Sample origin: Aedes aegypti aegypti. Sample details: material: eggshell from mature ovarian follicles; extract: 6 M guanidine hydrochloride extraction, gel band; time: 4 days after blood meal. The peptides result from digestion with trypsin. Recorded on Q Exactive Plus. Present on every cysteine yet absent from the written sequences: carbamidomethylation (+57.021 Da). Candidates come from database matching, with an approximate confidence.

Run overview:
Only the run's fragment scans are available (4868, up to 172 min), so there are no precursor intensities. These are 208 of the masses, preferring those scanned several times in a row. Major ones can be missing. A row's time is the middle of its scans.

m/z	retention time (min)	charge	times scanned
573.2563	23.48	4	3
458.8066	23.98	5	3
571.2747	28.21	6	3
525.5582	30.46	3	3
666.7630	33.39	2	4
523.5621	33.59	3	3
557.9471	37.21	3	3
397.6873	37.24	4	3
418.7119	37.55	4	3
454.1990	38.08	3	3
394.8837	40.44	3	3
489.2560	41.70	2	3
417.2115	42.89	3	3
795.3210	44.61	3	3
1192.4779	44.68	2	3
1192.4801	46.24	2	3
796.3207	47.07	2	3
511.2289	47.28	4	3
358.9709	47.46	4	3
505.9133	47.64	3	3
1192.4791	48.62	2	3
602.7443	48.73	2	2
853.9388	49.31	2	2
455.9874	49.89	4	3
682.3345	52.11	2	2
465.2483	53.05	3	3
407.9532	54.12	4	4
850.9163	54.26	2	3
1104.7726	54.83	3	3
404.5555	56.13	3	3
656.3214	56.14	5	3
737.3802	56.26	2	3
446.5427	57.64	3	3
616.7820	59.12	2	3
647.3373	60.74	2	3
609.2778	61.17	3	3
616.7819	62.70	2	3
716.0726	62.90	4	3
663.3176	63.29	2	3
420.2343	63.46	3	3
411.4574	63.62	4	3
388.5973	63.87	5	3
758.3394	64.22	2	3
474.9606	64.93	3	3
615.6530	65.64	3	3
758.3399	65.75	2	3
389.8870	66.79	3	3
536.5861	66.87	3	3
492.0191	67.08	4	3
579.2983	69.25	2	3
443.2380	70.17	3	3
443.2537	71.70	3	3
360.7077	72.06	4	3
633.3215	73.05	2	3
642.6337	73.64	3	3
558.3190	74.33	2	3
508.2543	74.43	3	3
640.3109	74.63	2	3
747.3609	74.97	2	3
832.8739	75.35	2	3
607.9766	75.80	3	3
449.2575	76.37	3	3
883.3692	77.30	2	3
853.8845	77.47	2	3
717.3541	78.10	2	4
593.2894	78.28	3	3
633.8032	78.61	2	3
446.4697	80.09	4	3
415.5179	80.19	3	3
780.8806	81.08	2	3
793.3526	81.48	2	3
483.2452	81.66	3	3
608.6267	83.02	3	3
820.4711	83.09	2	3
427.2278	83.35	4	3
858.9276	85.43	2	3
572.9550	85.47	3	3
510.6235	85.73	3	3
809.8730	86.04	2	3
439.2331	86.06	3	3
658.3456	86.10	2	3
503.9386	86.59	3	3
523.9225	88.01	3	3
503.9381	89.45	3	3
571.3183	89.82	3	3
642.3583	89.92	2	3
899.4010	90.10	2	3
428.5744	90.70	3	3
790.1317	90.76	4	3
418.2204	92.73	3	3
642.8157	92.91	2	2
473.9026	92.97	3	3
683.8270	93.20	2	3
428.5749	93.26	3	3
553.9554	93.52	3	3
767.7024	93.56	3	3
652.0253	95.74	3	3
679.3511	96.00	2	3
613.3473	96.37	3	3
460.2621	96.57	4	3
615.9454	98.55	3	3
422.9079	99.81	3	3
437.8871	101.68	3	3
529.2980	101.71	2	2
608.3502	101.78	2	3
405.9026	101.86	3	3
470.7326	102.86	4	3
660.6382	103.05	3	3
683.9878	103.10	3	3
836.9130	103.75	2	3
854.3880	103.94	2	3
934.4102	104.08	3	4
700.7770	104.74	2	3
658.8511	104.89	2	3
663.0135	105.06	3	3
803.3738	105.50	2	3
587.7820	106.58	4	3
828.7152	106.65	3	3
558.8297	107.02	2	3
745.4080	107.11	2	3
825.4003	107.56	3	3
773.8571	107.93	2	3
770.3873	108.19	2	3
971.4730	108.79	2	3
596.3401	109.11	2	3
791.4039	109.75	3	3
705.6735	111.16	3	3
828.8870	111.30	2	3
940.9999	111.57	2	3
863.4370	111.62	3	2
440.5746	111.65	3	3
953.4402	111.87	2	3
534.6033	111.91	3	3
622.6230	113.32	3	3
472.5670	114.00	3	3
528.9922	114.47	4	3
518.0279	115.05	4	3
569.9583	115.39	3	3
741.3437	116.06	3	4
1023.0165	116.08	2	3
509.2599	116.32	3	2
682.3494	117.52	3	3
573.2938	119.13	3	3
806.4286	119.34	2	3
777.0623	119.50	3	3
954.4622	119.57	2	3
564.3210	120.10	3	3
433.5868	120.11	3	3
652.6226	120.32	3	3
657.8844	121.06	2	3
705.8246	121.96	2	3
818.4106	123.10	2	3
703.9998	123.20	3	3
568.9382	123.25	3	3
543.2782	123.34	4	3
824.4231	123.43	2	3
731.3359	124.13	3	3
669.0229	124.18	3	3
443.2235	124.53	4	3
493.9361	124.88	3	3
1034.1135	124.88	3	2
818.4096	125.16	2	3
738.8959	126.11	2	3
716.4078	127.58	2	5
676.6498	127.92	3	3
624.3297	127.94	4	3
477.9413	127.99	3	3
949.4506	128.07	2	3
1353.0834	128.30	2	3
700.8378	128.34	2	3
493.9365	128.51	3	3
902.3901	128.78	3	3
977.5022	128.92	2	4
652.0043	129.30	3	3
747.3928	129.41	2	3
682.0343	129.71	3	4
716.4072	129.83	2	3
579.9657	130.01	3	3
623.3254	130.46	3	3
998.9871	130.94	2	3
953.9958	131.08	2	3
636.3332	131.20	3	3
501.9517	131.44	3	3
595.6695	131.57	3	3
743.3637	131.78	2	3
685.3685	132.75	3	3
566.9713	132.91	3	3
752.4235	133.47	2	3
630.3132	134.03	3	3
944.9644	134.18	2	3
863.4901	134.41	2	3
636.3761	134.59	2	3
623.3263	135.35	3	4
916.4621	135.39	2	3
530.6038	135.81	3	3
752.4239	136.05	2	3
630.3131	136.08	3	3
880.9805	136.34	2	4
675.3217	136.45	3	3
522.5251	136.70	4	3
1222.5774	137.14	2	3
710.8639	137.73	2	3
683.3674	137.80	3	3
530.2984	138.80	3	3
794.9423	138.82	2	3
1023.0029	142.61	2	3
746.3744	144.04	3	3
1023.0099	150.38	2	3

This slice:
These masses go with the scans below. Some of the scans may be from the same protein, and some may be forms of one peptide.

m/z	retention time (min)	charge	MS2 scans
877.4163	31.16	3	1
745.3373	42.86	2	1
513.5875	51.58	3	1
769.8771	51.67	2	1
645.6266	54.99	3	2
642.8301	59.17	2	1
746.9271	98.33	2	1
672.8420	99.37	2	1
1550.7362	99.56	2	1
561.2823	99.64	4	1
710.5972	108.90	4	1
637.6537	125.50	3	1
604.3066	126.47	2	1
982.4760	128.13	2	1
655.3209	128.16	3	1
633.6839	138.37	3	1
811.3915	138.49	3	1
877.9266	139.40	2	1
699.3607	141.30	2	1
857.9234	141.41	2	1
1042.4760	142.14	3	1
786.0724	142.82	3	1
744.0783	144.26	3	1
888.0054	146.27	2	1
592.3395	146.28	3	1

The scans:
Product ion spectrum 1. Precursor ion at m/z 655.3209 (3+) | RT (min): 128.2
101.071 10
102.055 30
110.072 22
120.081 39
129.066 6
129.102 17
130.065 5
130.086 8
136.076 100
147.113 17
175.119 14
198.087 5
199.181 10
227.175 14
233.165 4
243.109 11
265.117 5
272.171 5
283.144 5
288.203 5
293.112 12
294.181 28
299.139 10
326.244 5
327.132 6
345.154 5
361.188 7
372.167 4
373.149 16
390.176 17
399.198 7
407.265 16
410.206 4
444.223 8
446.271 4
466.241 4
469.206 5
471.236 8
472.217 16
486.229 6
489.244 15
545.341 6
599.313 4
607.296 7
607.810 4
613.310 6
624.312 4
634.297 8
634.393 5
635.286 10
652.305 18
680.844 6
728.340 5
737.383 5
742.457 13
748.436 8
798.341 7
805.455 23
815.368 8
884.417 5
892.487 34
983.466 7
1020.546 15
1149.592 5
Fragment annotation: 147.11 [y1]; 294.18 [y2]; 407.27 [y3]; 634.39 [y5]; 748.44 [y6]; 805.46 [y7]; 892.49 [y8]; 1020.55 [y10]; 1149.59 [y11]; 243.11 [b2]; 390.18 [b3]; 489.24 [b4]; 652.31 [b5]; 815.37 [b6]; 129.10 [y1-H2O]; 130.09 [y1-NH3]; 372.17 [b3-H2O]; 373.15 [b3-NH3]; 471.24 [b4-H2O]; 472.22 [b4-NH3]; 634.30 [b5-H2O]; 635.29 [b5-NH3]; 798.34 [b6-NH3]; 101.07 [a1]; 624.31 [a5]; 129.07 [int(GA)]; 199.18 [int(II-CO)]; 227.18 [int(II)]; 265.12 [int(YE-CO)]; 293.11 [int(YE)]; 299.14 [int(YY-CO)]; 327.13 [int(YY)]; 361.19 [int(NFV)]; 399.20 [int(GNNI)]; 410.21 [int(FVY)]; 102.06 [immonium E]; 120.08 [immonium F]; 136.08 [immonium Y]
Suggested sequence: QNFVYYEGASGNNIIFK
ID confidence: near certain
Could also be: none
Protein: Alpha-mannosidase (5567009, A0A1S4FBS2)

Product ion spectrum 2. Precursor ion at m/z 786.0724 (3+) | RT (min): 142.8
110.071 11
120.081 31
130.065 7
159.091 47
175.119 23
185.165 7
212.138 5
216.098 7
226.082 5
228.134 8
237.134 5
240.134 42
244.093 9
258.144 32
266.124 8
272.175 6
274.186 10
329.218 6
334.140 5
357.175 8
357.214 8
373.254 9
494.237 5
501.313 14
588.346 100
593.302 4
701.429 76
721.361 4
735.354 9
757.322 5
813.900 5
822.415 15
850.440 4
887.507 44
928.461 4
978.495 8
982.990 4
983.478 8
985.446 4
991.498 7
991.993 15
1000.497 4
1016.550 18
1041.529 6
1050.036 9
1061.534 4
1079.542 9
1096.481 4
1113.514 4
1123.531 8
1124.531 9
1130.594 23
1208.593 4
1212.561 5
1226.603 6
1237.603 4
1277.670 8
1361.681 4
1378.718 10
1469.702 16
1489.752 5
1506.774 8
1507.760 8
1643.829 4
Fragment annotation: 175.12 [y1]; 274.19 [y2]; 373.25 [y3]; 501.31 [y4]; 588.35 [y5]; 701.43 [y6]; 887.51 [y7]; 1016.55 [y8]; 1130.59 [y9]; 1277.67 [y10]; 1378.72 [y11]; 1506.77 [y12]; 1643.83 [y13]; 822.42 [y13++]; 1000.50 [y16++]; 1050.04 [y17++]; 258.14 [b3]; 357.21 [b4]; 850.44 [b8]; 978.50 [b9]; 1079.54 [b10]; 1226.60 [b11]; 1469.70 [b13]; 735.35 [b13++]; 1361.68 [y11-NH3]; 1489.75 [y12-NH3]; 813.90 [y13-NH3++]; 991.50 [y16-H2O++]; 991.99 [y16-NH3++]; 1041.53 [y17-NH3++]; 240.13 [b3-H2O]; 1061.53 [b10-H2O]; 1208.59 [b11-H2O]; 983.48 [b17-H2O++]; 329.22 [a4]; 216.10 [int(SQ)]; 226.08 [int(NE-H2O)]; 228.13 [int(VQ)]; 237.13 [int(VH)]; 244.09 [int(NE)]; 266.12 [int(HQ)]; 357.18 [int(VQE)]; 494.24 [int(QEVH)]; 110.07 [immonium H]; 120.08 [immonium F]; 159.09 [immonium W]
Suggested sequence: GSIVQEVHQTFNEWISQVVR
ID confidence: near certain
Could also be: none
Protein: Alpha-mannosidase (5567009, A0A1S4FBS2)

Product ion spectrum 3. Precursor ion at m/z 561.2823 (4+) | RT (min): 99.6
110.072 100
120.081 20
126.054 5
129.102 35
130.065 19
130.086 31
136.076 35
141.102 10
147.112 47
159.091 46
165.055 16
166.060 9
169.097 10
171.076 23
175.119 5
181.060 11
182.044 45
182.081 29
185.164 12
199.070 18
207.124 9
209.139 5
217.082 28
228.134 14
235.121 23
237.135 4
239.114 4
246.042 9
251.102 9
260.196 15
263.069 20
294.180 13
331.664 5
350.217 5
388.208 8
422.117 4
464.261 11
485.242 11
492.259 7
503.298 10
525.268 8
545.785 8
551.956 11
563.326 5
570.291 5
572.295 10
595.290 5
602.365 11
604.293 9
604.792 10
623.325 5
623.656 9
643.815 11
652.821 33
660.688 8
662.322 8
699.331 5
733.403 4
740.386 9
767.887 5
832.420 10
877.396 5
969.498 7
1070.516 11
Fragment annotation: 147.11 [y1]; 260.20 [y2]; 503.30 [y4]; 602.37 [y5]; 832.42 [y7]; 485.24 [y8++]; 1070.52 [y9]; 604.29 [y10++]; 652.82 [y11++]; 551.96 [y14+++]; 660.69 [y17+++]; 263.07 [b2]; 699.33 [b18+++]; 129.10 [y1-H2O]; 130.09 [y1-NH3]; 595.29 [y10-H2O++]; 643.82 [y11-H2O++]; 199.07 [b2-CH4SO]; 525.27 [b5-CH4SO]; 662.32 [b6-CH4SO]; 207.12 [int(PH-CO)]; 209.14 [int(VH-CO)]; 228.13 [int(LN)]; 235.12 [int(PH)]; 237.14 [int(VH)]; 239.11 [int(HT)]; 350.22 [int(VHL)]; 464.26 [int(LNVH)]; 110.07 [immonium H]; 159.09 [immonium W]; 604.79 [y10++ 13C]
Suggested sequence: DM(+15.99)LNVHLVPHTHDDVGWLK
ID confidence: near certain
Could also be: none
Protein: Alpha-mannosidase (5567009, A0A1S4FBS2)

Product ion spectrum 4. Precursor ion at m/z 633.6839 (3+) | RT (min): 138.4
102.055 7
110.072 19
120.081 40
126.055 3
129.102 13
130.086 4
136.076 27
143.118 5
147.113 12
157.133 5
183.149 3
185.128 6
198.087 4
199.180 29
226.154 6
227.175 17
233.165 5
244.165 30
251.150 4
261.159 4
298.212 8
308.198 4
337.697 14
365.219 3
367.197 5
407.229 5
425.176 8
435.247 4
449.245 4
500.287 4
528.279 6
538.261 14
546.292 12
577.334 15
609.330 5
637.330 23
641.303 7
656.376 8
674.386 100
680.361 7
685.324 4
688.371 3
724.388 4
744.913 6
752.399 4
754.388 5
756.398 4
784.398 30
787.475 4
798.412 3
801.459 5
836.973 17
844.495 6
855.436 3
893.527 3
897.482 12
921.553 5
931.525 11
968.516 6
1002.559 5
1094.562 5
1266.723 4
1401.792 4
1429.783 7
Fragment annotation: 147.11 [y1]; 367.20 [y3]; 577.33 [y5]; 674.39 [y6]; 337.70 [y6++]; 787.48 [y7]; 844.50 [y8]; 931.53 [y9]; 1002.56 [y10]; 425.18 [b4]; 538.26 [b5]; 637.33 [b6]; 784.40 [b7]; 897.48 [b8]; 449.25 [b8++]; 968.52 [b9]; 528.28 [b10++]; 129.10 [y1-H2O]; 130.09 [y1-NH3]; 1094.56 [b11-H2O]; 609.33 [a6]; 756.40 [a7]; 157.13 [int(LA-CO)]; 185.13 [int(LA)]; 233.17 [int(FL-CO)]; 261.16 [int(FL)]; 308.20 [int(IPP)]; 365.22 [int(GIPP)]; 102.06 [immonium E]; 110.07 [immonium H]; 120.08 [immonium F]; 136.08 [immonium Y]
Suggested sequence: ASHELVFLASGIPPLGYK
ID confidence: near certain
Could also be: none
Protein: Alpha-mannosidase (5567009, A0A1S4FBS2)

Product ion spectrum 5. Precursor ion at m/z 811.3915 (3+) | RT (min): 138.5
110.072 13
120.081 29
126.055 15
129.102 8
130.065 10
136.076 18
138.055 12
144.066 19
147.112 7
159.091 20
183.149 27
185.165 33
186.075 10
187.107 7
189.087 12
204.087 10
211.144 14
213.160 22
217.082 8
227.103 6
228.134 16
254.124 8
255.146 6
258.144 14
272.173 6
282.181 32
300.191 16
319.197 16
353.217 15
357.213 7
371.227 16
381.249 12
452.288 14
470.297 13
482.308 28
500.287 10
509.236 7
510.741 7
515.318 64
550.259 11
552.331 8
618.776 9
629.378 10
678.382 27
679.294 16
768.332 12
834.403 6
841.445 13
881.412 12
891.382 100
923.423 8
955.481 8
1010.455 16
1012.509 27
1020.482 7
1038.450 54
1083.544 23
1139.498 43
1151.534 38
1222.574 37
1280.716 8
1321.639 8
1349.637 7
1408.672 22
Fragment annotation: 147.11 [y1]; 319.20 [y3]; 515.32 [y5]; 678.38 [y6]; 841.45 [y7]; 955.48 [y8]; 1012.51 [y9]; 1083.54 [y10]; 217.08 [b2]; 768.33 [b6]; 881.41 [b7]; 1010.46 [b8]; 1139.50 [b9]; 618.78 [b10++]; 1349.64 [b11]; 129.10 [y1-H2O]; 189.09 [a2]; 1321.64 [a11]; 282.18 [int(PIA)]; 509.24 [int(HLEE)]; 110.07 [immonium H]; 136.08 [immonium Y]; 159.09 [immonium W]
Suggested sequence: DTWEVHLEEPIAGNYYPVTAK
ID confidence: very likely
Could also be: none
Protein: Alpha-mannosidase (5567009, A0A1S4FBS2)

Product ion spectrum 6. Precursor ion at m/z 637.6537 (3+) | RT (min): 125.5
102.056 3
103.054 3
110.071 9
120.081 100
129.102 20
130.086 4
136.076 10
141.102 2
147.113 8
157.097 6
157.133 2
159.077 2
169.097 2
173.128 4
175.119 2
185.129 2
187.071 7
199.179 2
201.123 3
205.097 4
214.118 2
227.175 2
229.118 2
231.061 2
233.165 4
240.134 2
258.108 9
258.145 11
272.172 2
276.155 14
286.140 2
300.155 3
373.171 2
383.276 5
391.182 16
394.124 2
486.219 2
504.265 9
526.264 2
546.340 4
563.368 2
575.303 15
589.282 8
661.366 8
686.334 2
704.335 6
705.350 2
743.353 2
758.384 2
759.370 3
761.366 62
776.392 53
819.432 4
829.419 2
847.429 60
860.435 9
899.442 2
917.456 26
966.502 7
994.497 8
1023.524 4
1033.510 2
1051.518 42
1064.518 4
Fragment annotation: 147.11 [y1]; 276.16 [y2]; 391.18 [y3]; 504.27 [y4]; 575.30 [y5]; 761.37 [y7]; 860.44 [y8]; 917.46 [y9]; 1064.52 [y10]; 383.28 [b3]; 546.34 [b4]; 661.37 [b5]; 776.39 [b6]; 847.43 [b7]; 994.50 [b8]; 1051.52 [b9]; 526.26 [b9++]; 129.10 [y1-H2O]; 130.09 [y1-NH3]; 258.15 [y2-H2O]; 373.17 [y3-H2O]; 686.33 [y6-H2O]; 743.35 [y7-H2O]; 899.44 [y9-H2O]; 758.38 [b6-H2O]; 759.37 [b6-NH3]; 829.42 [b7-H2O]; 1033.51 [b9-H2O]; 819.43 [a7]; 966.50 [a8]; 1023.52 [a9]; 157.10 [int(GV)]; 157.13 [int(AL-CO)]; 159.08 [int(DA-CO)]; 185.13 [int(AL)]; 187.07 [int(DA)]; 199.18 [int(LL-CO)]; 201.12 [int(LD-CO)]; 205.10 [int(FG)]; 214.12 [int(GVG)]; 227.18 [int(LL)]; 229.12 [int(LD)]; 231.06 [int(DD)]; 258.11 [int(GEA)]; 286.14 [int(VGE)]; 300.16 [int(ALD)]; 394.12 [int(YDD)]; 102.06 [immonium E]; 120.08 [immonium F]; 136.08 [immonium Y]
Suggested sequence: RLLYDDAFGVGEALDEK
ID confidence: near certain
Could also be: none
Protein: Alpha-mannosidase (5567009, A0A1S4FBS2)

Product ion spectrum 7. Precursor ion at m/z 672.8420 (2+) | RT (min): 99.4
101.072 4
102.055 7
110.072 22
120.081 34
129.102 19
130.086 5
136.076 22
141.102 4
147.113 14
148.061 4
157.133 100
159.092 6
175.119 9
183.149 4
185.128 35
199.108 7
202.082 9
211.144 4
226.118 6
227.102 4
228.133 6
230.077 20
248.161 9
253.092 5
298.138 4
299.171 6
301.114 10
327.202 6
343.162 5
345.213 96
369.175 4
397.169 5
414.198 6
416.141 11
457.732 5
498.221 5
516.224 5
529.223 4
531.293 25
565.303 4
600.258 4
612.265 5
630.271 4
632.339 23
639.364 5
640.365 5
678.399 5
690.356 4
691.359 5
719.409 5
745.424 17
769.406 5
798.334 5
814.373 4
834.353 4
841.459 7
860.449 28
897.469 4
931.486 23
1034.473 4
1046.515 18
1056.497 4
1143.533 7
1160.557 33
Fragment annotation: 147.11 [y1]; 248.16 [y2]; 345.21 [y3]; 531.29 [y4]; 632.34 [y5]; 745.42 [y6]; 860.45 [y7]; 931.49 [y8]; 1046.52 [y9]; 1160.56 [y10]; 185.13 [b2]; 299.17 [b3]; 414.20 [b4]; 600.26 [b6]; 129.10 [y1-H2O]; 130.09 [y1-NH3]; 327.20 [y3-H2O]; 457.73 [y8-NH3++]; 1143.53 [y10-NH3]; 397.17 [b4-NH3]; 157.13 [a2]; 199.11 [int(PT)]; 202.08 [int(ND-CO)]; 228.13 [int(LN)]; 230.08 [int(ND)]; 301.11 [int(NDA)]; 343.16 [int(LND)]; 416.14 [int(NDAD)]; 159.09 [immonium W]
Suggested sequence: ALNDADITWPTK
ID confidence: near certain
Could also be: none
Protein: Alpha-mannosidase (5567009, A0A1S4FBS2)

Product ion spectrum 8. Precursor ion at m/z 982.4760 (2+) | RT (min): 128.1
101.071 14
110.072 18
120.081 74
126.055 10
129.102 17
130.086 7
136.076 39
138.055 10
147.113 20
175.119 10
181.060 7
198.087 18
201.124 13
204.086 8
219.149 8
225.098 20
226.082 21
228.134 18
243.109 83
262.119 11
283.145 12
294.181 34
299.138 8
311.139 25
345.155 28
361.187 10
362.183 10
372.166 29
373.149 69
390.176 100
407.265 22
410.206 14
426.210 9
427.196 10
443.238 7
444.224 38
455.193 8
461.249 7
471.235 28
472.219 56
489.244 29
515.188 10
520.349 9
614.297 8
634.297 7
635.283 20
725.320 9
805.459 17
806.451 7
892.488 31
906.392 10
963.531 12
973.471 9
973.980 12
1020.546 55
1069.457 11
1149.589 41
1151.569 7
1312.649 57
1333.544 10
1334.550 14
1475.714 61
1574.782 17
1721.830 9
The same neutral mass as scan 1, in a different charge state and at about the same time. Recurring here: scan 1's b4, y1, y2, y3, y7, y8, y10 and y11.
Fragment annotation: 147.11 [y1]; 294.18 [y2]; 407.27 [y3]; 520.35 [y4]; 805.46 [y7]; 892.49 [y8]; 963.53 [y9]; 1020.55 [y10]; 1149.59 [y11]; 1312.65 [y12]; 1475.71 [y13]; 1574.78 [y14]; 243.11 [b2]; 390.18 [b3]; 489.24 [b4]; 129.10 [y1-H2O]; 130.09 [y1-NH3]; 225.10 [b2-H2O]; 226.08 [b2-NH3]; 372.17 [b3-H2O]; 373.15 [b3-NH3]; 471.24 [b4-H2O]; 472.22 [b4-NH3]; 634.30 [b5-H2O]; 635.28 [b5-NH3]; 101.07 [a1]; 362.18 [a3]; 461.25 [a4]; 973.47 [prec-H2O++]; 228.13 [int(NI)]; 262.12 [int(NF)]; 361.19 [int(NFV)]; 410.21 [int(FVY)]; 120.08 [immonium F]; 136.08 [immonium Y]; 973.98 [prec-H2O++ 13C]
Suggested sequence: QNFVYYEGASGNNIIFK
ID confidence: near certain
Could also be: none
Protein: Alpha-mannosidase (5567009, A0A1S4FBS2)

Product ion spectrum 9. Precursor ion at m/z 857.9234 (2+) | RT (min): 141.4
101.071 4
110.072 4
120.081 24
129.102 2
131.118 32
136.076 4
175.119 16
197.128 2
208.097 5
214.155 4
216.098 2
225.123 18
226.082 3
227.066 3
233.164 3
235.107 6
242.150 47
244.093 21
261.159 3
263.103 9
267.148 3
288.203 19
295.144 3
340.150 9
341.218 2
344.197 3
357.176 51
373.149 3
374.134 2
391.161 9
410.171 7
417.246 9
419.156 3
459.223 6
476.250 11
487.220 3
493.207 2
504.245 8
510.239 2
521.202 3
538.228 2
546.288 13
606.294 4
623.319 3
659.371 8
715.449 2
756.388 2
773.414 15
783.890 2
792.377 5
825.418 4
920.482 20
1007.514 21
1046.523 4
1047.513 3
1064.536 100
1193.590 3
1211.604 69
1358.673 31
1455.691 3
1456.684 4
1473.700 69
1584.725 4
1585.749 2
Fragment annotation: 175.12 [y1]; 288.20 [y2]; 417.25 [y3]; 546.29 [y4]; 659.37 [y5]; 773.41 [y6]; 920.48 [y7]; 1007.51 [y8]; 1064.54 [y9]; 1211.60 [y10]; 1358.67 [y11]; 1473.70 [y12]; 242.15 [b2]; 357.18 [b3]; 504.25 [b4]; 756.39 [y6-NH3]; 1046.52 [y9-H2O]; 1047.51 [y9-NH3]; 1193.59 [y10-H2O]; 1455.69 [y12-H2O]; 1456.68 [y12-NH3]; 1584.73 [y13-NH3]; 792.38 [y13-H2O++]; 225.12 [b2-NH3]; 340.15 [b3-NH3]; 487.22 [b4-NH3]; 214.16 [a2]; 476.25 [a4]; 216.10 [int(QD-CO)]; 235.11 [int(SF)]; 244.09 [int(QD)]; 263.10 [int(DF)]; 267.15 [int(FF-CO)]; 295.14 [int(FF)]; 391.16 [int(QDF)]; 410.17 [int(DFF)]; 538.23 [int(QDFF)]; 101.07 [immonium Q]; 120.08 [immonium F]
Suggested sequence: LQDFFGSFNIEEIR
ID confidence: near certain
Could also be: none
Protein: Alpha-mannosidase (5567009, A0A1S4FBS2)

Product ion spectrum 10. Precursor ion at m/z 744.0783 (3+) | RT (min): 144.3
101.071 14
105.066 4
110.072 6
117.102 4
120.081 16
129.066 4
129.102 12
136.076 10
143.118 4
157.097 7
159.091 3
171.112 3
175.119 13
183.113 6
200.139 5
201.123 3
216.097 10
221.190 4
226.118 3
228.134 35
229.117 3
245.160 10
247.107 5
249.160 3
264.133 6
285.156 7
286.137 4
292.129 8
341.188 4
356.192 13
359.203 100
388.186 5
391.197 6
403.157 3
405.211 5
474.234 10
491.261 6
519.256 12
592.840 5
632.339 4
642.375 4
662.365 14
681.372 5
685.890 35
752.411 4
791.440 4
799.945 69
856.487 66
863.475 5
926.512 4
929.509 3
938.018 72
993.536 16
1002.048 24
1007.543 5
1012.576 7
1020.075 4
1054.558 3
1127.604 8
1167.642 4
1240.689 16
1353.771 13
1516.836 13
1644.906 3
Fragment annotation: 175.12 [y1]; 359.20 [y3]; 474.23 [y4]; 592.84 [y10++]; 642.38 [y11++]; 685.89 [y12++]; 799.95 [y14++]; 938.02 [y16++]; 1002.05 [y17++]; 129.07 [b2]; 228.13 [b3]; 356.19 [b4]; 519.26 [b5]; 632.34 [b6]; 926.51 [y8-NH3]; 1054.56 [y9-NH3]; 1167.64 [y10-NH3]; 791.44 [y14-NH3++]; 929.51 [y16-NH3++]; 993.54 [y17-NH3++]; 101.07 [a2]; 200.14 [a3]; 491.26 [a5]; 129.10 [int(GV-CO)]; 157.10 [int(GV)]; 183.11 [int(SL-H2O)]; 201.12 [int(SL)]; 216.10 [int(QS)]; 229.12 [int(LD)]; 264.13 [int(QY-CO)]; 285.16 [int(GVQ)]; 292.13 [int(QY)]; 391.20 [int(VQY)]; 405.21 [int(QYI)]; 136.08 [immonium Y]
Suggested sequence: AGVQYILDSVIQSLLRDPSR
ID confidence: near certain
Could also be: none
Protein: Alpha-mannosidase (5567009, A0A1S4FBS2)

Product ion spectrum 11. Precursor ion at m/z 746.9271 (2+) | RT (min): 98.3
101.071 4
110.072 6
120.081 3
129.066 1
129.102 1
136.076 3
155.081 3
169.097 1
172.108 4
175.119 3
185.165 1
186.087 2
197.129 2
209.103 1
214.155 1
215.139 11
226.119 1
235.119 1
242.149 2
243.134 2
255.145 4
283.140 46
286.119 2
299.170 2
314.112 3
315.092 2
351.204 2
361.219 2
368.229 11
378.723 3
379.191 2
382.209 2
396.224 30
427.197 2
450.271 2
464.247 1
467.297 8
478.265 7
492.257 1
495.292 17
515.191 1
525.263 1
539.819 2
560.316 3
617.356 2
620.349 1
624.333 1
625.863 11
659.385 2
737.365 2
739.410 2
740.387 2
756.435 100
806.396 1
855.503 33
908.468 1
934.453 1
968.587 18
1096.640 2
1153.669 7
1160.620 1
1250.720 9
Fragment annotation: 175.12 [y1]; 361.22 [y3]; 560.32 [y5]; 659.39 [y6]; 756.44 [y7]; 378.72 [y7++]; 855.50 [y8]; 968.59 [y9]; 1096.64 [y10]; 1153.67 [y11]; 1250.72 [y12]; 625.86 [y12++]; 243.13 [b2]; 525.26 [b5]; 739.41 [y7-NH3]; 539.82 [y10-H2O++]; 617.36 [y12-NH3++]; 215.14 [a2]; 155.08 [int(PG)]; 186.09 [int(GQ)]; 197.13 [int(VP)]; 214.16 [int(QI-CO)]; 242.15 [int(QI)]; 283.14 [int(PGQ)]; 299.17 [int(GQI)]; 396.22 [int(IPGQ)]; 495.29 [int(PGQIV)]; 101.07 [immonium Q]
Suggested sequence: EIPGQIVPVAQSVR
ID confidence: near certain
Could also be: none
Protein: Alpha-mannosidase (5567009, A0A1S4FBS2)

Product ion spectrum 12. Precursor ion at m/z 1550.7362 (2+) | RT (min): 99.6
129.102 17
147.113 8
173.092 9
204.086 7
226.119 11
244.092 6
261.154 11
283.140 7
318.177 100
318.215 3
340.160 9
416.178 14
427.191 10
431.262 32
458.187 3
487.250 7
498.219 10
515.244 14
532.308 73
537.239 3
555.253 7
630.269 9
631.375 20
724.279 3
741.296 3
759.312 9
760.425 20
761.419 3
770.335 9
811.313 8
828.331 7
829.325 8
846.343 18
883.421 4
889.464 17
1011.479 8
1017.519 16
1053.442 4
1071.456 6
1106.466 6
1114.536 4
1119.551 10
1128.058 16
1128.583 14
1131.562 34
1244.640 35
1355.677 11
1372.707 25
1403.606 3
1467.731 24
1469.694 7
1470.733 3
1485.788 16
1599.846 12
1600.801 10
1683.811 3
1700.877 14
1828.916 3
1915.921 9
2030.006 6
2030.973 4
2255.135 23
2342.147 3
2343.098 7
Fragment annotation: 147.11 [y1]; 261.15 [y2]; 318.18 [y3]; 431.26 [y4]; 532.31 [y5]; 631.38 [y6]; 760.43 [y7]; 889.46 [y8]; 1017.52 [y9]; 1131.56 [y10]; 1244.64 [y11]; 1372.71 [y12]; 1485.79 [y13]; 1599.85 [y14]; 1700.88 [y15]; 1828.92 [y16]; 2030.01 [y18]; 2255.14 [y20]; 1128.06 [y20++]; 2342.15 [y21]; 173.09 [b2]; 416.18 [b4]; 515.24 [b5]; 630.27 [b6]; 759.31 [b7]; 846.34 [b8]; 1071.46 [b10]; 129.10 [y1-H2O]; 1114.54 [y10-NH3]; 1355.68 [y12-NH3]; 1119.55 [y20-NH3++]; 498.22 [b5-NH3]; 741.30 [b7-H2O]; 828.33 [b8-H2O]; 829.33 [b8-NH3]; 1053.44 [b10-H2O]; 487.25 [a5]; 226.12 [int(PQ)]; 244.09 [int(EN)]; 340.16 [int(PQN)]; 427.19 [int(SPQN)]; 458.19 [int(ENVD)]; 555.25 [int(PQNSQ)]
Suggested sequence: TAENVDESPQNSQTNLQLNQEEVTIGNK
ID confidence: near certain
Could also be: none
Protein: Alpha-mannosidase (5567009, A0A1S4FBS2)

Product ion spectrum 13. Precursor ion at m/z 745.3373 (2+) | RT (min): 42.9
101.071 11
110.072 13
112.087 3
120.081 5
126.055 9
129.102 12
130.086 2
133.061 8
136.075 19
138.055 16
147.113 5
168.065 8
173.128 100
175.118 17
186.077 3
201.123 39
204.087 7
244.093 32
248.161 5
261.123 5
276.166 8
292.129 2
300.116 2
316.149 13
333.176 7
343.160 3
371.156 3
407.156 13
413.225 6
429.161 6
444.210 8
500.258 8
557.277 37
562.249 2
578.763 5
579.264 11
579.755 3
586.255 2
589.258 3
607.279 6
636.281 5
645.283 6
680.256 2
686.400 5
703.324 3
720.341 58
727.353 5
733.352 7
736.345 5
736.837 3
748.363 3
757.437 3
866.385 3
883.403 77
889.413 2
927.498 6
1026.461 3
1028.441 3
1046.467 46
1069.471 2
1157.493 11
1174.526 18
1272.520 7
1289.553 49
Fragment annotation: 175.12 [y1]; 276.17 [y2]; 413.23 [y3]; 500.26 [y4]; 557.28 [y5]; 720.34 [y6]; 883.40 [y7]; 1046.47 [y8]; 1174.53 [y9]; 1289.55 [y10]; 645.28 [y10++]; 201.12 [b2]; 316.15 [b3]; 444.21 [b4]; 866.39 [y7-NH3]; 1157.49 [y9-NH3]; 578.76 [y9-H2O++]; 1272.52 [y10-NH3]; 636.28 [y10-H2O++]; 589.26 [b5-H2O]; 173.13 [a2]; 244.09 [int(DQ)]; 292.13 [int(QY)]; 343.16 [int(VDQ)]; 407.16 [int(DQY)]; 101.07 [immonium Q]; 110.07 [immonium H]; 112.09 [immonium R-NH3]; 136.08 [immonium Y]
Suggested sequence: TVDQYYYGSHTR
ID confidence: near certain
Could also be: none
Protein: Alpha-mannosidase (5567009, A0A1S4FBS2)

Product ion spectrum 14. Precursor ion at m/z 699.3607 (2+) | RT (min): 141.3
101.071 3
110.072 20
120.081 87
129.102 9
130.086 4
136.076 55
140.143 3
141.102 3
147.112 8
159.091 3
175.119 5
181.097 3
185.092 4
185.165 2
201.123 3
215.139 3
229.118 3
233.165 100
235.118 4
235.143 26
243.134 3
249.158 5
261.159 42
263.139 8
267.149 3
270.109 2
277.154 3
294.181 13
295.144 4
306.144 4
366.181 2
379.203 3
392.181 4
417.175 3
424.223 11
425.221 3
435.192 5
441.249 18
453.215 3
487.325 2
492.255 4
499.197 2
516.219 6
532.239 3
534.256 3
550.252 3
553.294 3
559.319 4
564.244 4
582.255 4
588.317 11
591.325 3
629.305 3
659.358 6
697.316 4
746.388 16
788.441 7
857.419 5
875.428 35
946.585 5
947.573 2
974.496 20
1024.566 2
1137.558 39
Fragment annotation: 147.11 [y1]; 294.18 [y2]; 441.25 [y3]; 588.32 [y4]; 659.36 [y5]; 746.39 [y6]; 875.43 [y7]; 974.50 [y8]; 1137.56 [y9]; 261.16 [b2]; 424.22 [b3]; 129.10 [y1-H2O]; 130.09 [y1-NH3]; 277.15 [y2-NH3]; 857.42 [y7-H2O]; 233.17 [a2]; 201.12 [int(VE-CO)]; 229.12 [int(VE)]; 235.14 [int(YV-CO)]; 263.14 [int(YV)]; 267.15 [int(FF-CO)]; 295.14 [int(FF)]; 306.14 [int(SAF)]; 366.18 [int(AFF)]; 392.18 [int(YVE)]; 453.22 [int(SAFF)]; 120.08 [immonium F]; 136.08 [immonium Y]
Suggested sequence: FIYVESAFFFK
ID confidence: near certain
Could also be: none
Protein: Alpha-mannosidase (5567009, A0A1S4FBS2)

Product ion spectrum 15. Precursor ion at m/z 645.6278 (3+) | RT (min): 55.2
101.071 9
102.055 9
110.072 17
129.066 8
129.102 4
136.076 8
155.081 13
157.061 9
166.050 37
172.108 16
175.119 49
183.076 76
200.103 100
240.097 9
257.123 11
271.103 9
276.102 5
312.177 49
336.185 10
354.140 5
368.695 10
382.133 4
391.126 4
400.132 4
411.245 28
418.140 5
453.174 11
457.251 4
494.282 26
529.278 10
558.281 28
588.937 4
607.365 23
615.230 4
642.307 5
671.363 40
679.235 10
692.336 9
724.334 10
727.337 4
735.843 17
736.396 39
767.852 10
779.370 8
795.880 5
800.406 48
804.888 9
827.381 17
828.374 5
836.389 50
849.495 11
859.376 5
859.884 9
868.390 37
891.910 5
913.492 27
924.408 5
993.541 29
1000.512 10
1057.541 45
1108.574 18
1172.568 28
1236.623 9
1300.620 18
Fragment annotation: 175.12 [y1]; 312.18 [y2]; 411.25 [y3]; 558.28 [y4]; 671.36 [y5]; 336.19 [y5++]; 800.41 [y6]; 913.49 [y7]; 457.25 [y7++]; 1000.51 [y8]; 1057.54 [y9]; 529.28 [y9++]; 1172.57 [y10]; 1300.62 [y11]; 724.33 [y12++]; 767.85 [y13++]; 868.39 [y16++]; 200.10 [b2]; 257.12 [b3]; 494.28 [y4-CH4SO]; 607.37 [y5-CH4SO]; 849.50 [y7-CH4SO]; 993.54 [y9-CH4SO]; 1108.57 [y10-CH4SO]; 1236.62 [y11-CH4SO]; 642.31 [y11-NH3++]; 692.34 [y12-CH4SO++]; 836.39 [y16-CH4SO++]; 859.38 [y16-H2O++]; 859.88 [y16-NH3++]; 183.08 [b2-NH3]; 240.10 [b3-NH3]; 172.11 [a2]; 276.10 [int(M(+15.99)Q)]; 391.13 [int(M(+15.99)QD)]; 101.07 [immonium Q]; 102.06 [immonium E]; 110.07 [immonium H]
Suggested sequence: AQGGSSM(+15.99)QDGSLELM(+15.99)VHR
ID confidence: near certain
Could also be: none
Protein: Alpha-mannosidase (5567009, A0A1S4FBS2)

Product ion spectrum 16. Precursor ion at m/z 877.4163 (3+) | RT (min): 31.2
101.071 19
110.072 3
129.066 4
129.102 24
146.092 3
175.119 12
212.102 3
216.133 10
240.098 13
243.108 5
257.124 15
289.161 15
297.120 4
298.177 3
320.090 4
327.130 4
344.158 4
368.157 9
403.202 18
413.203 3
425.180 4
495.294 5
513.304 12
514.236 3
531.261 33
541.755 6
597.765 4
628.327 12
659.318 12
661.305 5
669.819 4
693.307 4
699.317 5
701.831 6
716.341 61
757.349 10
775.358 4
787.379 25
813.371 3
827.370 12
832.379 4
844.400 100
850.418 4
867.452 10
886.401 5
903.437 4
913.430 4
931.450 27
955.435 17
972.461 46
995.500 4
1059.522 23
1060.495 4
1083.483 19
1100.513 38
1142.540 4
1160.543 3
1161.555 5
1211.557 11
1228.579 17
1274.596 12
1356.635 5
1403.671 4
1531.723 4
Fragment annotation: 175.12 [y1]; 289.16 [y2]; 403.20 [y3]; 531.26 [y4]; 659.32 [y5]; 716.34 [y6]; 787.38 [y7]; 844.40 [y8]; 972.46 [y9]; 1100.51 [y10]; 1228.58 [y11]; 1356.64 [y12]; 216.13 [b2]; 513.30 [b5]; 628.33 [b6]; 775.36 [b7]; 832.38 [b8]; 931.45 [b9]; 1059.52 [b10]; 1160.54 [b11]; 1274.60 [b12]; 701.83 [b13++]; 514.24 [y4-NH3]; 699.32 [y6-NH3]; 827.37 [y8-NH3]; 955.44 [y9-NH3]; 1083.48 [y10-NH3]; 1211.56 [y11-NH3]; 495.29 [b5-H2O]; 757.35 [b7-H2O]; 867.45 [b9-CH4SO]; 913.43 [b9-H2O]; 1142.54 [b11-H2O]; 129.07 [int(GA)]; 243.11 [int(NQ)]; 257.12 [int(QQ)]; 298.18 [int(PTV)]; 320.09 [int(DM(+15.99)G)]; 344.16 [int(QTN)]; 413.20 [int(PTVD)]; 101.07 [immonium Q]; 1161.56 [b11 13C]
Suggested sequence: KSPTVDM(+15.99)GVQTNQQQQGAGQQNNR
ID confidence: near certain
Could also be: none
Protein: Uncharacterized protein (5575495, A0A6I8TLC6)

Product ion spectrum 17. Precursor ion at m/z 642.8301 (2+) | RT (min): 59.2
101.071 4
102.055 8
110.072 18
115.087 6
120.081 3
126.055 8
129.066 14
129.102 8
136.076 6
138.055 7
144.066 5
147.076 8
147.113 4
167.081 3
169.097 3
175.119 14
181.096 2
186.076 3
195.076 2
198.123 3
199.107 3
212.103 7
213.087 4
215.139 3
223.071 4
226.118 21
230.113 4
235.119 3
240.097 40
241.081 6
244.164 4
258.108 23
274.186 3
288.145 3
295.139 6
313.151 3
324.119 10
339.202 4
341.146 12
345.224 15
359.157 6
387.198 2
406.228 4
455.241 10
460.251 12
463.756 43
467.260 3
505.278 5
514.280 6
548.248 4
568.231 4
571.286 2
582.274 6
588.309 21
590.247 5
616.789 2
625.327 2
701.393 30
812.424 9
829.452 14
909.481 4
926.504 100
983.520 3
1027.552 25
Fragment annotation: 175.12 [y1]; 274.19 [y2]; 345.22 [y3]; 460.25 [y4]; 588.31 [y5]; 701.39 [y6]; 829.45 [y7]; 926.50 [y8]; 463.76 [y8++]; 1027.55 [y9]; 514.28 [y9++]; 258.11 [b2]; 359.16 [b3]; 571.29 [y5-NH3]; 812.42 [y7-NH3]; 406.23 [y7-H2O++]; 909.48 [y8-NH3]; 455.24 [y8-NH3++]; 505.28 [y9-H2O++]; 240.10 [b2-H2O]; 241.08 [b2-NH3]; 341.15 [b3-H2O]; 102.06 [a1]; 230.11 [a2]; 181.10 [int(TP-H2O)]; 198.12 [int(PQ-CO)]; 199.11 [int(TP)]; 226.12 [int(PQ)]; 339.20 [int(PQL)]; 467.26 [int(PQLQ)]; 101.07 [immonium Q]
Suggested sequence: EQTPQLQDAVR
ID confidence: near certain
Could also be: none
Protein: Alpha-mannosidase (5567009, A0A1S4FBS2)

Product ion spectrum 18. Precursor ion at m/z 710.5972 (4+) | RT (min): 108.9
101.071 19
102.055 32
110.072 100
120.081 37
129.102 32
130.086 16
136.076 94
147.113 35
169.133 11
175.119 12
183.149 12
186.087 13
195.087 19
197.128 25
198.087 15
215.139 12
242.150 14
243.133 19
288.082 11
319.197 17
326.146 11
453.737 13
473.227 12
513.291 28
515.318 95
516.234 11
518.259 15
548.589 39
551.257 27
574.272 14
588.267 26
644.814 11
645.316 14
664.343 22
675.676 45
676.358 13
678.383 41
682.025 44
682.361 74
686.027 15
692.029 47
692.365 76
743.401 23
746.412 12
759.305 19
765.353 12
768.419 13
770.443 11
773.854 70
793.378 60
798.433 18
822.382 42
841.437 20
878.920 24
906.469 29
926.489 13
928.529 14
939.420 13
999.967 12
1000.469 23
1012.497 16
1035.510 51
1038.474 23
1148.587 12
Compared with scan 5, this peptide measures about 407.21 Da heavier. Shared peaks include that scan's y1, y3, y5, y6, y7 and y9. Moved by the same mass, divided by the ion's charge: scan 5's b10++ to 822.38 (b13++ here).
Fragment annotation: 147.11 [y1]; 319.20 [y3]; 515.32 [y5]; 678.38 [y6]; 841.44 [y7]; 1012.50 [y9]; 939.42 [b7]; 1038.47 [b8]; 588.27 [b9++]; 644.81 [b10++]; 473.23 [b11+++]; 773.85 [b12++]; 516.23 [b12+++]; 822.38 [b13++]; 548.59 [b13+++]; 878.92 [b14++]; 999.97 [b17++]; 129.10 [y1-H2O]; 130.09 [y1-NH3]; 169.13 [int(PV-CO)]; 197.13 [int(PV)]; 215.14 [int(LE-CO)]; 242.15 [int(IAG)]; 243.13 [int(LE)]; 102.06 [immonium E]; 110.07 [immonium H]; 136.08 [immonium Y]; 645.32 [b10++ 13C]; 1000.47 [b17++ 13C]
Suggested sequence: NHRDTWEVHLEEPIAGNYYPVTAK
ID confidence: near certain
Could also be: none
Protein: Alpha-mannosidase (5567009, A0A1S4FBS2)

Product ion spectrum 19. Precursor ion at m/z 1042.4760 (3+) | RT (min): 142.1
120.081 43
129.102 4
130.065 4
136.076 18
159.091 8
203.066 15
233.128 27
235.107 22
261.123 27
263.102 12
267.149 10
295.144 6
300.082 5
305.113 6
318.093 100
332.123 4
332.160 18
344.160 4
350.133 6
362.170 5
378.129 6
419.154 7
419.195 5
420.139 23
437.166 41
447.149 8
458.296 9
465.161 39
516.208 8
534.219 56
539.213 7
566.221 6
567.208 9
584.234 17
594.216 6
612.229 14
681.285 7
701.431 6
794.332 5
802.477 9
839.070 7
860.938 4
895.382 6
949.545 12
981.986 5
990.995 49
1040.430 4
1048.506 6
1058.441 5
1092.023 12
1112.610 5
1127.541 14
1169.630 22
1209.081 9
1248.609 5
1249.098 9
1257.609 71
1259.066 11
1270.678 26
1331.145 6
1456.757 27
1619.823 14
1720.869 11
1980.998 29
Fragment annotation: 458.30 [y4]; 701.43 [y6]; 802.48 [y7]; 949.55 [y8]; 1112.61 [y9]; 1169.63 [y10]; 1270.68 [y11]; 1456.76 [y12]; 1619.82 [y13]; 1720.87 [y14]; 860.94 [y14++]; 1981.00 [y16]; 991.00 [y16++]; 1048.51 [y17++]; 1092.02 [y18++]; 1127.54 [y19++]; 1209.08 [y20++]; 1257.61 [y21++]; 1331.15 [y22++]; 203.07 [b2]; 318.09 [b3]; 465.16 [b4]; 612.23 [b5]; 129.10 [y1-H2O]; 981.99 [y16-H2O++]; 1249.10 [y21-NH3++]; 300.08 [b3-H2O]; 447.15 [b4-H2O]; 594.22 [b5-H2O]; 437.17 [a4]; 584.23 [a5]; 233.13 [int(PY-CO)]; 235.11 [int(YA)]; 261.12 [int(PY)]; 263.10 [int(DF)]; 267.15 [int(FF-CO)]; 295.14 [int(FF)]; 332.16 [int(PYA)]; 344.16 [int(PYT-H2O)]; 362.17 [int(PYT)]; 378.13 [int(DDF)]; 419.20 [int(PYAS)]; 534.22 [int(PYASD)]; 120.08 [immonium F]; 136.08 [immonium Y]; 159.09 [immonium W]
Suggested sequence: SDDFFPYASDPYTYWTGYFTSRPTLK
ID confidence: near certain
Could also be: none
Protein: Alpha-mannosidase (5567009, A0A1S4FBS2)

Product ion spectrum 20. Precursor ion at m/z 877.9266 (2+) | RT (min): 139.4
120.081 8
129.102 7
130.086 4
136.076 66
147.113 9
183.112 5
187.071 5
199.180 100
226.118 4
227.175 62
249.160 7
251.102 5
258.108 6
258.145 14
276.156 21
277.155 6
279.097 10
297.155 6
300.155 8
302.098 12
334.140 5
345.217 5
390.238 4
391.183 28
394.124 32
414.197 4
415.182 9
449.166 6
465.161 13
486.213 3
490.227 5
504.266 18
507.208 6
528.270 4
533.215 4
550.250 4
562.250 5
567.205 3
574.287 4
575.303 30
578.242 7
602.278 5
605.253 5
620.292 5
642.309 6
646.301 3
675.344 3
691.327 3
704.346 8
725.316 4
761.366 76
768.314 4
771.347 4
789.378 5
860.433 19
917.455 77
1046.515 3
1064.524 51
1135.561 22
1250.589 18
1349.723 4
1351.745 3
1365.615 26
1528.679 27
Compared with scan 6, the neutral mass is about 156.10 Da lighter. Shared peaks include scan 6's y2, y3, y4, y5, y7, y8, y9 and y10. Moved by the same mass: that scan's b3 to 227.18 (b2 here), b4 to 390.24 (b3 here), b6 to 620.29 (b5 here), b7 to 691.33 (b6 here).
Fragment annotation: 147.11 [y1]; 276.16 [y2]; 391.18 [y3]; 504.27 [y4]; 575.30 [y5]; 704.35 [y6]; 761.37 [y7]; 860.43 [y8]; 917.46 [y9]; 1064.52 [y10]; 1135.56 [y11]; 1250.59 [y12]; 1365.62 [y13]; 1528.68 [y14]; 227.18 [b2]; 390.24 [b3]; 620.29 [b5]; 691.33 [b6]; 129.10 [y1-H2O]; 130.09 [y1-NH3]; 258.15 [y2-H2O]; 1046.52 [y10-H2O]; 602.28 [b5-H2O]; 199.18 [a2]; 187.07 [int(DA)]; 249.16 [int(LY-CO)]; 251.10 [int(YD-CO)]; 258.11 [int(GEA)]; 277.16 [int(LY)]; 279.10 [int(YD)]; 300.16 [int(ALD)]; 302.10 [int(DDA)]; 334.14 [int(DAF)]; 394.12 [int(YDD)]; 449.17 [int(DDAF)]; 465.16 [int(YDDA)]; 507.21 [int(LYDD)]; 120.08 [immonium F]; 136.08 [immonium Y]
Suggested sequence: LLYDDAFGVGEALDEK
ID confidence: near certain
Could also be: none
Protein: Alpha-mannosidase (5567009, A0A1S4FBS2)

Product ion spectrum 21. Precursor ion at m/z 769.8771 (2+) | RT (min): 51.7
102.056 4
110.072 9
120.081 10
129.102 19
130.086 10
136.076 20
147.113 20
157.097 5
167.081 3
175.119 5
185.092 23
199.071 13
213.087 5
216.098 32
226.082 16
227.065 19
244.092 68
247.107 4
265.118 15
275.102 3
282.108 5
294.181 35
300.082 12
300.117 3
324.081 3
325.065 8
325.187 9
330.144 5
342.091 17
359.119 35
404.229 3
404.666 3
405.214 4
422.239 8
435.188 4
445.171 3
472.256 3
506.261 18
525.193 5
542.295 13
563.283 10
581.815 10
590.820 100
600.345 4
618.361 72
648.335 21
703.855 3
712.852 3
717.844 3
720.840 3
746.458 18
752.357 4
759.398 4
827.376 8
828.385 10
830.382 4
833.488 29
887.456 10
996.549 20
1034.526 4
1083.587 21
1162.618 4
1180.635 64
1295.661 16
Fragment annotation: 147.11 [y1]; 294.18 [y2]; 422.24 [y3]; 618.36 [y5]; 746.46 [y6]; 833.49 [y7]; 996.55 [y8]; 1083.59 [y9]; 542.30 [y9++]; 1180.64 [y10]; 590.82 [y10++]; 1295.66 [y11]; 648.34 [y11++]; 712.85 [y12++]; 244.09 [b2]; 359.12 [b3]; 129.10 [y1-H2O]; 130.09 [y1-NH3]; 404.23 [y3-H2O]; 405.21 [y3-NH3]; 1162.62 [y10-H2O]; 581.82 [y10-H2O++]; 703.86 [y12-H2O++]; 226.08 [b2-H2O]; 227.07 [b2-NH3]; 342.09 [b3-NH3]; 525.19 [b5-H2O]; 216.10 [a2]; 157.10 [int(PS-CO)]; 167.08 [int(PS-H2O)]; 185.09 [int(PS)]; 213.09 [int(DP)]; 282.11 [int(DPS-H2O)]; 300.12 [int(DPS)]; 325.19 [int(PVQ)]; 435.19 [int(PSYS)]; 472.26 [int(PVQF)]; 563.28 [int(PSYSK)]; 102.06 [immonium E]; 120.08 [immonium F]; 136.08 [immonium Y]
Suggested sequence: NEDPSYSKPVQFK
ID confidence: near certain
Could also be: none
Protein: Alpha-mannosidase (5567009, A0A1S4FBS2)

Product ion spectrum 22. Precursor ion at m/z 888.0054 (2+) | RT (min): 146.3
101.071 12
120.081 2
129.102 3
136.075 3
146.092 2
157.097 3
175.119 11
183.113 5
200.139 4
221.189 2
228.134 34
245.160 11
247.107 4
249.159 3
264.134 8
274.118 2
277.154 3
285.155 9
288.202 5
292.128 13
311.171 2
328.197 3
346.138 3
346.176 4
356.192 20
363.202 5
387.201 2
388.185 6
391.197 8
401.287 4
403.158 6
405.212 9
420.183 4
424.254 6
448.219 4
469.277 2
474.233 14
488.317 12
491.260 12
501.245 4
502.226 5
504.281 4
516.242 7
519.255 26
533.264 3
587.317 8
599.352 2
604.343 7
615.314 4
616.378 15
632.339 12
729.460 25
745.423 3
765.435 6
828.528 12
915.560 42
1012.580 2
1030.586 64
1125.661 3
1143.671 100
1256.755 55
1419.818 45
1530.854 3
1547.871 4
Relative to scan 10, this peptide measures about 455.22 Da lighter. Recurring here: scan 10's b3, b4, b5, b6 and y1.
Fragment annotation: 175.12 [y1]; 288.20 [y2]; 401.29 [y3]; 488.32 [y4]; 616.38 [y5]; 729.46 [y6]; 828.53 [y7]; 915.56 [y8]; 1030.59 [y9]; 1143.67 [y10]; 1256.76 [y11]; 1419.82 [y12]; 1547.87 [y13]; 228.13 [b3]; 356.19 [b4]; 519.26 [b5]; 632.34 [b6]; 745.42 [b7]; 599.35 [y5-NH3]; 1012.58 [y9-H2O]; 1125.66 [y10-H2O]; 1530.85 [y13-NH3]; 765.44 [y13-H2O++]; 501.25 [b5-H2O]; 502.23 [b5-NH3]; 615.31 [b6-NH3]; 101.07 [a2]; 200.14 [a3]; 328.20 [a4]; 491.26 [a5]; 604.34 [a6]; 129.10 [int(GV-CO)]; 157.10 [int(GV)]; 249.16 [int(YI-CO)]; 264.13 [int(QY-CO)]; 277.15 [int(YI)]; 285.16 [int(GVQ)]; 292.13 [int(QY)]; 391.20 [int(VQY)]; 405.21 [int(QYI)]; 448.22 [int(GVQY)]; 504.28 [int(VQYI)]; 136.08 [immonium Y]
Suggested sequence: AGVQYILDSVIQSLLR
ID confidence: near certain
Could also be: none
Protein: Alpha-mannosidase (5567009, A0A1S4FBS2)

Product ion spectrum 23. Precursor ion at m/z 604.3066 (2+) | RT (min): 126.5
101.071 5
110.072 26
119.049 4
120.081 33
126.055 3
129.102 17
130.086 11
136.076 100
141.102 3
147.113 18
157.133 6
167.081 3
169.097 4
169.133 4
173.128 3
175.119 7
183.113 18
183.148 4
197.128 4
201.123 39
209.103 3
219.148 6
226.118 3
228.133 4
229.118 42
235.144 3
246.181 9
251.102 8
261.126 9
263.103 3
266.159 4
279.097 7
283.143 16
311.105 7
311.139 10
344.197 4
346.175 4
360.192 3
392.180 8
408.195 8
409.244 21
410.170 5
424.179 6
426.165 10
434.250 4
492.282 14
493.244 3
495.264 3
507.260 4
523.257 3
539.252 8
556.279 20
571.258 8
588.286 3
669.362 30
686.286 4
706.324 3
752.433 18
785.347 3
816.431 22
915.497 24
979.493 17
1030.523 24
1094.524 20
Fragment annotation: 147.11 [y1]; 246.18 [y2]; 409.24 [y3]; 556.28 [y4]; 669.36 [y5]; 816.43 [y6]; 979.49 [y7]; 1094.52 [y8]; 229.12 [b2]; 392.18 [b3]; 539.25 [b4]; 129.10 [y1-H2O]; 130.09 [y1-NH3]; 492.28 [y4-CH4SO]; 752.43 [y6-CH4SO]; 915.50 [y7-CH4SO]; 1030.52 [y8-CH4SO]; 201.12 [a2]; 251.10 [int(DY-CO)]; 261.13 [int(LM(+15.99))]; 279.10 [int(DY)]; 283.14 [int(YF-CO)]; 311.11 [int(M(+15.99)Y)]; 311.14 [int(YF)]; 408.20 [int(FLM(+15.99))]; 426.17 [int(DYF)]; 523.26 [int(LM(+15.99)YV)]; 571.26 [int(YFLM(+15.99))]; 120.08 [immonium F]; 136.08 [immonium Y]
Suggested sequence: IDYFLM(+15.99)YVK
ID confidence: near certain
Could also be: none
Protein: Alpha-mannosidase (5567009, A0A1S4FBS2)

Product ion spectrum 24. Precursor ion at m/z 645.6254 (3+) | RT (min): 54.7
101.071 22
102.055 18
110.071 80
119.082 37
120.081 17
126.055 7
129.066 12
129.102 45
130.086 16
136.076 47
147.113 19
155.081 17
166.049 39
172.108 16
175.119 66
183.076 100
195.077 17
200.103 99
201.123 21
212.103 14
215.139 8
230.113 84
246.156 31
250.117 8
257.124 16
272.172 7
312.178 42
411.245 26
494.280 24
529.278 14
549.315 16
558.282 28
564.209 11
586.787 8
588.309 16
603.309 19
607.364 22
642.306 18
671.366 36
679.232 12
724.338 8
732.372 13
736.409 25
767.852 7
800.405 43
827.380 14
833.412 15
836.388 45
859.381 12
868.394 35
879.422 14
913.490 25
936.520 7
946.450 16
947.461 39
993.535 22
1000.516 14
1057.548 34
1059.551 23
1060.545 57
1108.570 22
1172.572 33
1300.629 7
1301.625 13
The same precursor as scan 15. Shared peaks include scan 15's y8, y9, y9++, y10, y11, y12++, y13++ and y16++.
Fragment annotation: 175.12 [y1]; 312.18 [y2]; 411.25 [y3]; 558.28 [y4]; 671.37 [y5]; 800.41 [y6]; 913.49 [y7]; 1000.52 [y8]; 1057.55 [y9]; 529.28 [y9++]; 1172.57 [y10]; 586.79 [y10++]; 1300.63 [y11]; 724.34 [y12++]; 767.85 [y13++]; 868.39 [y16++]; 200.10 [b2]; 257.12 [b3]; 494.28 [y4-CH4SO]; 607.36 [y5-CH4SO]; 736.41 [y6-CH4SO]; 936.52 [y8-CH4SO]; 1108.57 [y10-CH4SO]; 642.31 [y11-NH3++]; 836.39 [y16-CH4SO++]; 859.38 [y16-H2O++]; 183.08 [b2-NH3]; 172.11 [a2]; 201.12 [int(SL)]; 101.07 [immonium Q]; 102.06 [immonium E]; 110.07 [immonium H]
Suggested sequence: AQGGSSM(+15.99)QDGSLELM(+15.99)VHR
ID confidence: near certain
Could also be: none
Protein: Alpha-mannosidase (5567009, A0A1S4FBS2)

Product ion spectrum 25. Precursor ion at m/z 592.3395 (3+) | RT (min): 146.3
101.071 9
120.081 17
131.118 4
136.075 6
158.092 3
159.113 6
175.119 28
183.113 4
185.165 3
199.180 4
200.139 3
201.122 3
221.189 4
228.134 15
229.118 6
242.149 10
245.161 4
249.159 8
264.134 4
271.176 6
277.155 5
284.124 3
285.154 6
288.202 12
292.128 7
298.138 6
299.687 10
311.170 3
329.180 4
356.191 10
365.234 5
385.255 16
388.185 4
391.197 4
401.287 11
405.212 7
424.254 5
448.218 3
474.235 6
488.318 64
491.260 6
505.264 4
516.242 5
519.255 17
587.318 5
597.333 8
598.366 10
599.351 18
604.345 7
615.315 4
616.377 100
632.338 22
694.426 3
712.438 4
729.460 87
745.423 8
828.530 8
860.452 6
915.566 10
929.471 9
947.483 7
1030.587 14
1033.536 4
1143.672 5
Same neutral mass as scan 22, in a different charge state and at about the same time. The peaks in common include scan 22's y3, y4, y5, y6, y7, y8, y9 and y10.
Fragment annotation: 175.12 [y1]; 288.20 [y2]; 401.29 [y3]; 488.32 [y4]; 616.38 [y5]; 729.46 [y6]; 365.23 [y6++]; 828.53 [y7]; 915.57 [y8]; 1030.59 [y9]; 1143.67 [y10]; 228.13 [b3]; 356.19 [b4]; 519.26 [b5]; 632.34 [b6]; 745.42 [b7]; 860.45 [b8]; 947.48 [b9]; 158.09 [y1-NH3]; 271.18 [y2-NH3]; 598.37 [y5-H2O]; 599.35 [y5-NH3]; 299.69 [y5-H2O++]; 712.44 [y6-NH3]; 615.32 [b6-NH3]; 929.47 [b9-H2O]; 101.07 [a2]; 200.14 [a3]; 491.26 [a5]; 604.35 [a6]; 183.11 [int(SL-H2O)]; 201.12 [int(SL)]; 229.12 [int(LD)]; 242.15 [int(IQ)]; 249.16 [int(YI-CO)]; 264.13 [int(QY-CO)]; 277.16 [int(YI)]; 285.15 [int(GVQ)]; 292.13 [int(QY)]; 311.17 [int(IQS-H2O)]; 329.18 [int(IQS)]; 391.20 [int(VQY)]; 405.21 [int(QYI)]; 448.22 [int(GVQY)]; 505.26 [int(YILD)]; 136.08 [immonium Y]
Suggested sequence: AGVQYILDSVIQSLLR
ID confidence: near certain
Could also be: none
Protein: Alpha-mannosidase (5567009, A0A1S4FBS2)

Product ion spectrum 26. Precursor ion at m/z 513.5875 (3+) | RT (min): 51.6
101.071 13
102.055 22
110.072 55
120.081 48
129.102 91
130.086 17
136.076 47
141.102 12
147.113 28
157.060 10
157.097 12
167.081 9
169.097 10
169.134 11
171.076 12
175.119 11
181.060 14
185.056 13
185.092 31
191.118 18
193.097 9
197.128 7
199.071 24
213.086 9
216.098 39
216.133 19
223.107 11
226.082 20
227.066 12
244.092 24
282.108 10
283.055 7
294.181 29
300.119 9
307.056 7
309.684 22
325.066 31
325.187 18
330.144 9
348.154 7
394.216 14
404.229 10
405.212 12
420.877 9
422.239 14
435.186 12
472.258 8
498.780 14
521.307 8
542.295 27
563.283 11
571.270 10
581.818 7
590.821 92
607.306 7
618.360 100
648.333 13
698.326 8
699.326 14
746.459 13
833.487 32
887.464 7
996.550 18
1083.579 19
The same neutral mass as scan 21, in a different charge state and at about the same time. Recurring here: scan 21's y5, y6, y7, y8, y9, y9++, y10++ and y11++.
Fragment annotation: 147.11 [y1]; 294.18 [y2]; 422.24 [y3]; 521.31 [y4]; 618.36 [y5]; 309.68 [y5++]; 746.46 [y6]; 833.49 [y7]; 996.55 [y8]; 498.78 [y8++]; 1083.58 [y9]; 542.30 [y9++]; 590.82 [y10++]; 394.22 [y10+++]; 648.33 [y11++]; 244.09 [b2]; 129.10 [y1-H2O]; 130.09 [y1-NH3]; 404.23 [y3-H2O]; 405.21 [y3-NH3]; 581.82 [y10-H2O++]; 226.08 [b2-H2O]; 227.07 [b2-NH3]; 216.10 [a2]; 157.10 [int(PS-CO)]; 167.08 [int(PS-H2O)]; 169.13 [int(PV-CO)]; 185.09 [int(PS)]; 197.13 [int(PV)]; 213.09 [int(DP)]; 216.13 [int(SK)]; 282.11 [int(DPS-H2O)]; 300.12 [int(DPS)]; 325.19 [int(PVQ)]; 330.14 [int(PSY-H2O)]; 348.15 [int(PSY)]; 435.19 [int(PSYS)]; 472.26 [int(PVQF)]; 563.28 [int(PSYSK)]; 101.07 [immonium Q]; 102.06 [immonium E]; 120.08 [immonium F]; 136.08 [immonium Y]
Suggested sequence: NEDPSYSKPVQFK
ID confidence: near certain
Could also be: none
Protein: Alpha-mannosidase (5567009, A0A1S4FBS2)

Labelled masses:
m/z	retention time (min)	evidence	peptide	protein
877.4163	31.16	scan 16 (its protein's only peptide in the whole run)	KSPTVDM(+15.99)GVQTNQQQQGAGQQNNR	Uncharacterized protein (A0A6I8TLC6) (rests on one peptide)
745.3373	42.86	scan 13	TVDQYYYGSHTR	Alpha-mannosidase (A0A1S4FBS2)
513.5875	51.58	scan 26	NEDPSYSKPVQFK	Alpha-mannosidase (A0A1S4FBS2)
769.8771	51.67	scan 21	NEDPSYSKPVQFK	Alpha-mannosidase (A0A1S4FBS2)
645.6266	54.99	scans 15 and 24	AQGGSSM(+15.99)QDGSLELM(+15.99)VHR	Alpha-mannosidase (A0A1S4FBS2)
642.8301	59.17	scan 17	EQTPQLQDAVR	Alpha-mannosidase (A0A1S4FBS2)
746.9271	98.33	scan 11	EIPGQIVPVAQSVR	Alpha-mannosidase (A0A1S4FBS2)
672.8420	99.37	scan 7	ALNDADITWPTK	Alpha-mannosidase (A0A1S4FBS2)
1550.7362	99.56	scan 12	TAENVDESPQNSQTNLQLNQEEVTIGNK	Alpha-mannosidase (A0A1S4FBS2)
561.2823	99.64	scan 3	DM(+15.99)LNVHLVPHTHDDVGWLK	Alpha-mannosidase (A0A1S4FBS2)
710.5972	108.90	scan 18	NHRDTWEVHLEEPIAGNYYPVTAK	Alpha-mannosidase (A0A1S4FBS2)
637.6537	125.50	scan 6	RLLYDDAFGVGEALDEK	Alpha-mannosidase (A0A1S4FBS2)
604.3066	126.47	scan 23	IDYFLM(+15.99)YVK	Alpha-mannosidase (A0A1S4FBS2)
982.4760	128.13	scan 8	QNFVYYEGASGNNIIFK	Alpha-mannosidase (A0A1S4FBS2)
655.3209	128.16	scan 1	QNFVYYEGASGNNIIFK	Alpha-mannosidase (A0A1S4FBS2)
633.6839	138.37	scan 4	ASHELVFLASGIPPLGYK	Alpha-mannosidase (A0A1S4FBS2)
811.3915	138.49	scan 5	DTWEVHLEEPIAGNYYPVTAK	Alpha-mannosidase (A0A1S4FBS2)
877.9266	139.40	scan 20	LLYDDAFGVGEALDEK	Alpha-mannosidase (A0A1S4FBS2)
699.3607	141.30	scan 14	FIYVESAFFFK	Alpha-mannosidase (A0A1S4FBS2)
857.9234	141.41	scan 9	LQDFFGSFNIEEIR	Alpha-mannosidase (A0A1S4FBS2)
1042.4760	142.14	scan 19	SDDFFPYASDPYTYWTGYFTSRPTLK	Alpha-mannosidase (A0A1S4FBS2)
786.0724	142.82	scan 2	GSIVQEVHQTFNEWISQVVR	Alpha-mannosidase (A0A1S4FBS2)
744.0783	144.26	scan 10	AGVQYILDSVIQSLLRDPSR	Alpha-mannosidase (A0A1S4FBS2)
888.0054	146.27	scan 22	AGVQYILDSVIQSLLR	Alpha-mannosidase (A0A1S4FBS2)
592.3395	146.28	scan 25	AGVQYILDSVIQSLLR	Alpha-mannosidase (A0A1S4FBS2)

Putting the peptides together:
- Scans 1, 2, 3, 4, 5, 6, 7, 8, 9, 10, 11, 12, 13, 14, 15, 17, 18, 19, 20, 21, 22, 23, 24, 25 and 26: 21 peptides of Alpha-mannosidase (5567009, A0A1S4FBS2). These scans cover residues 45-75, 79-98, 100-110, 114-124, 275-283, 344-381, 525-538, 547-564, 571-598, 624-640, 669-688, 744-767, 784-818 and 917-943 of its 1004 residues.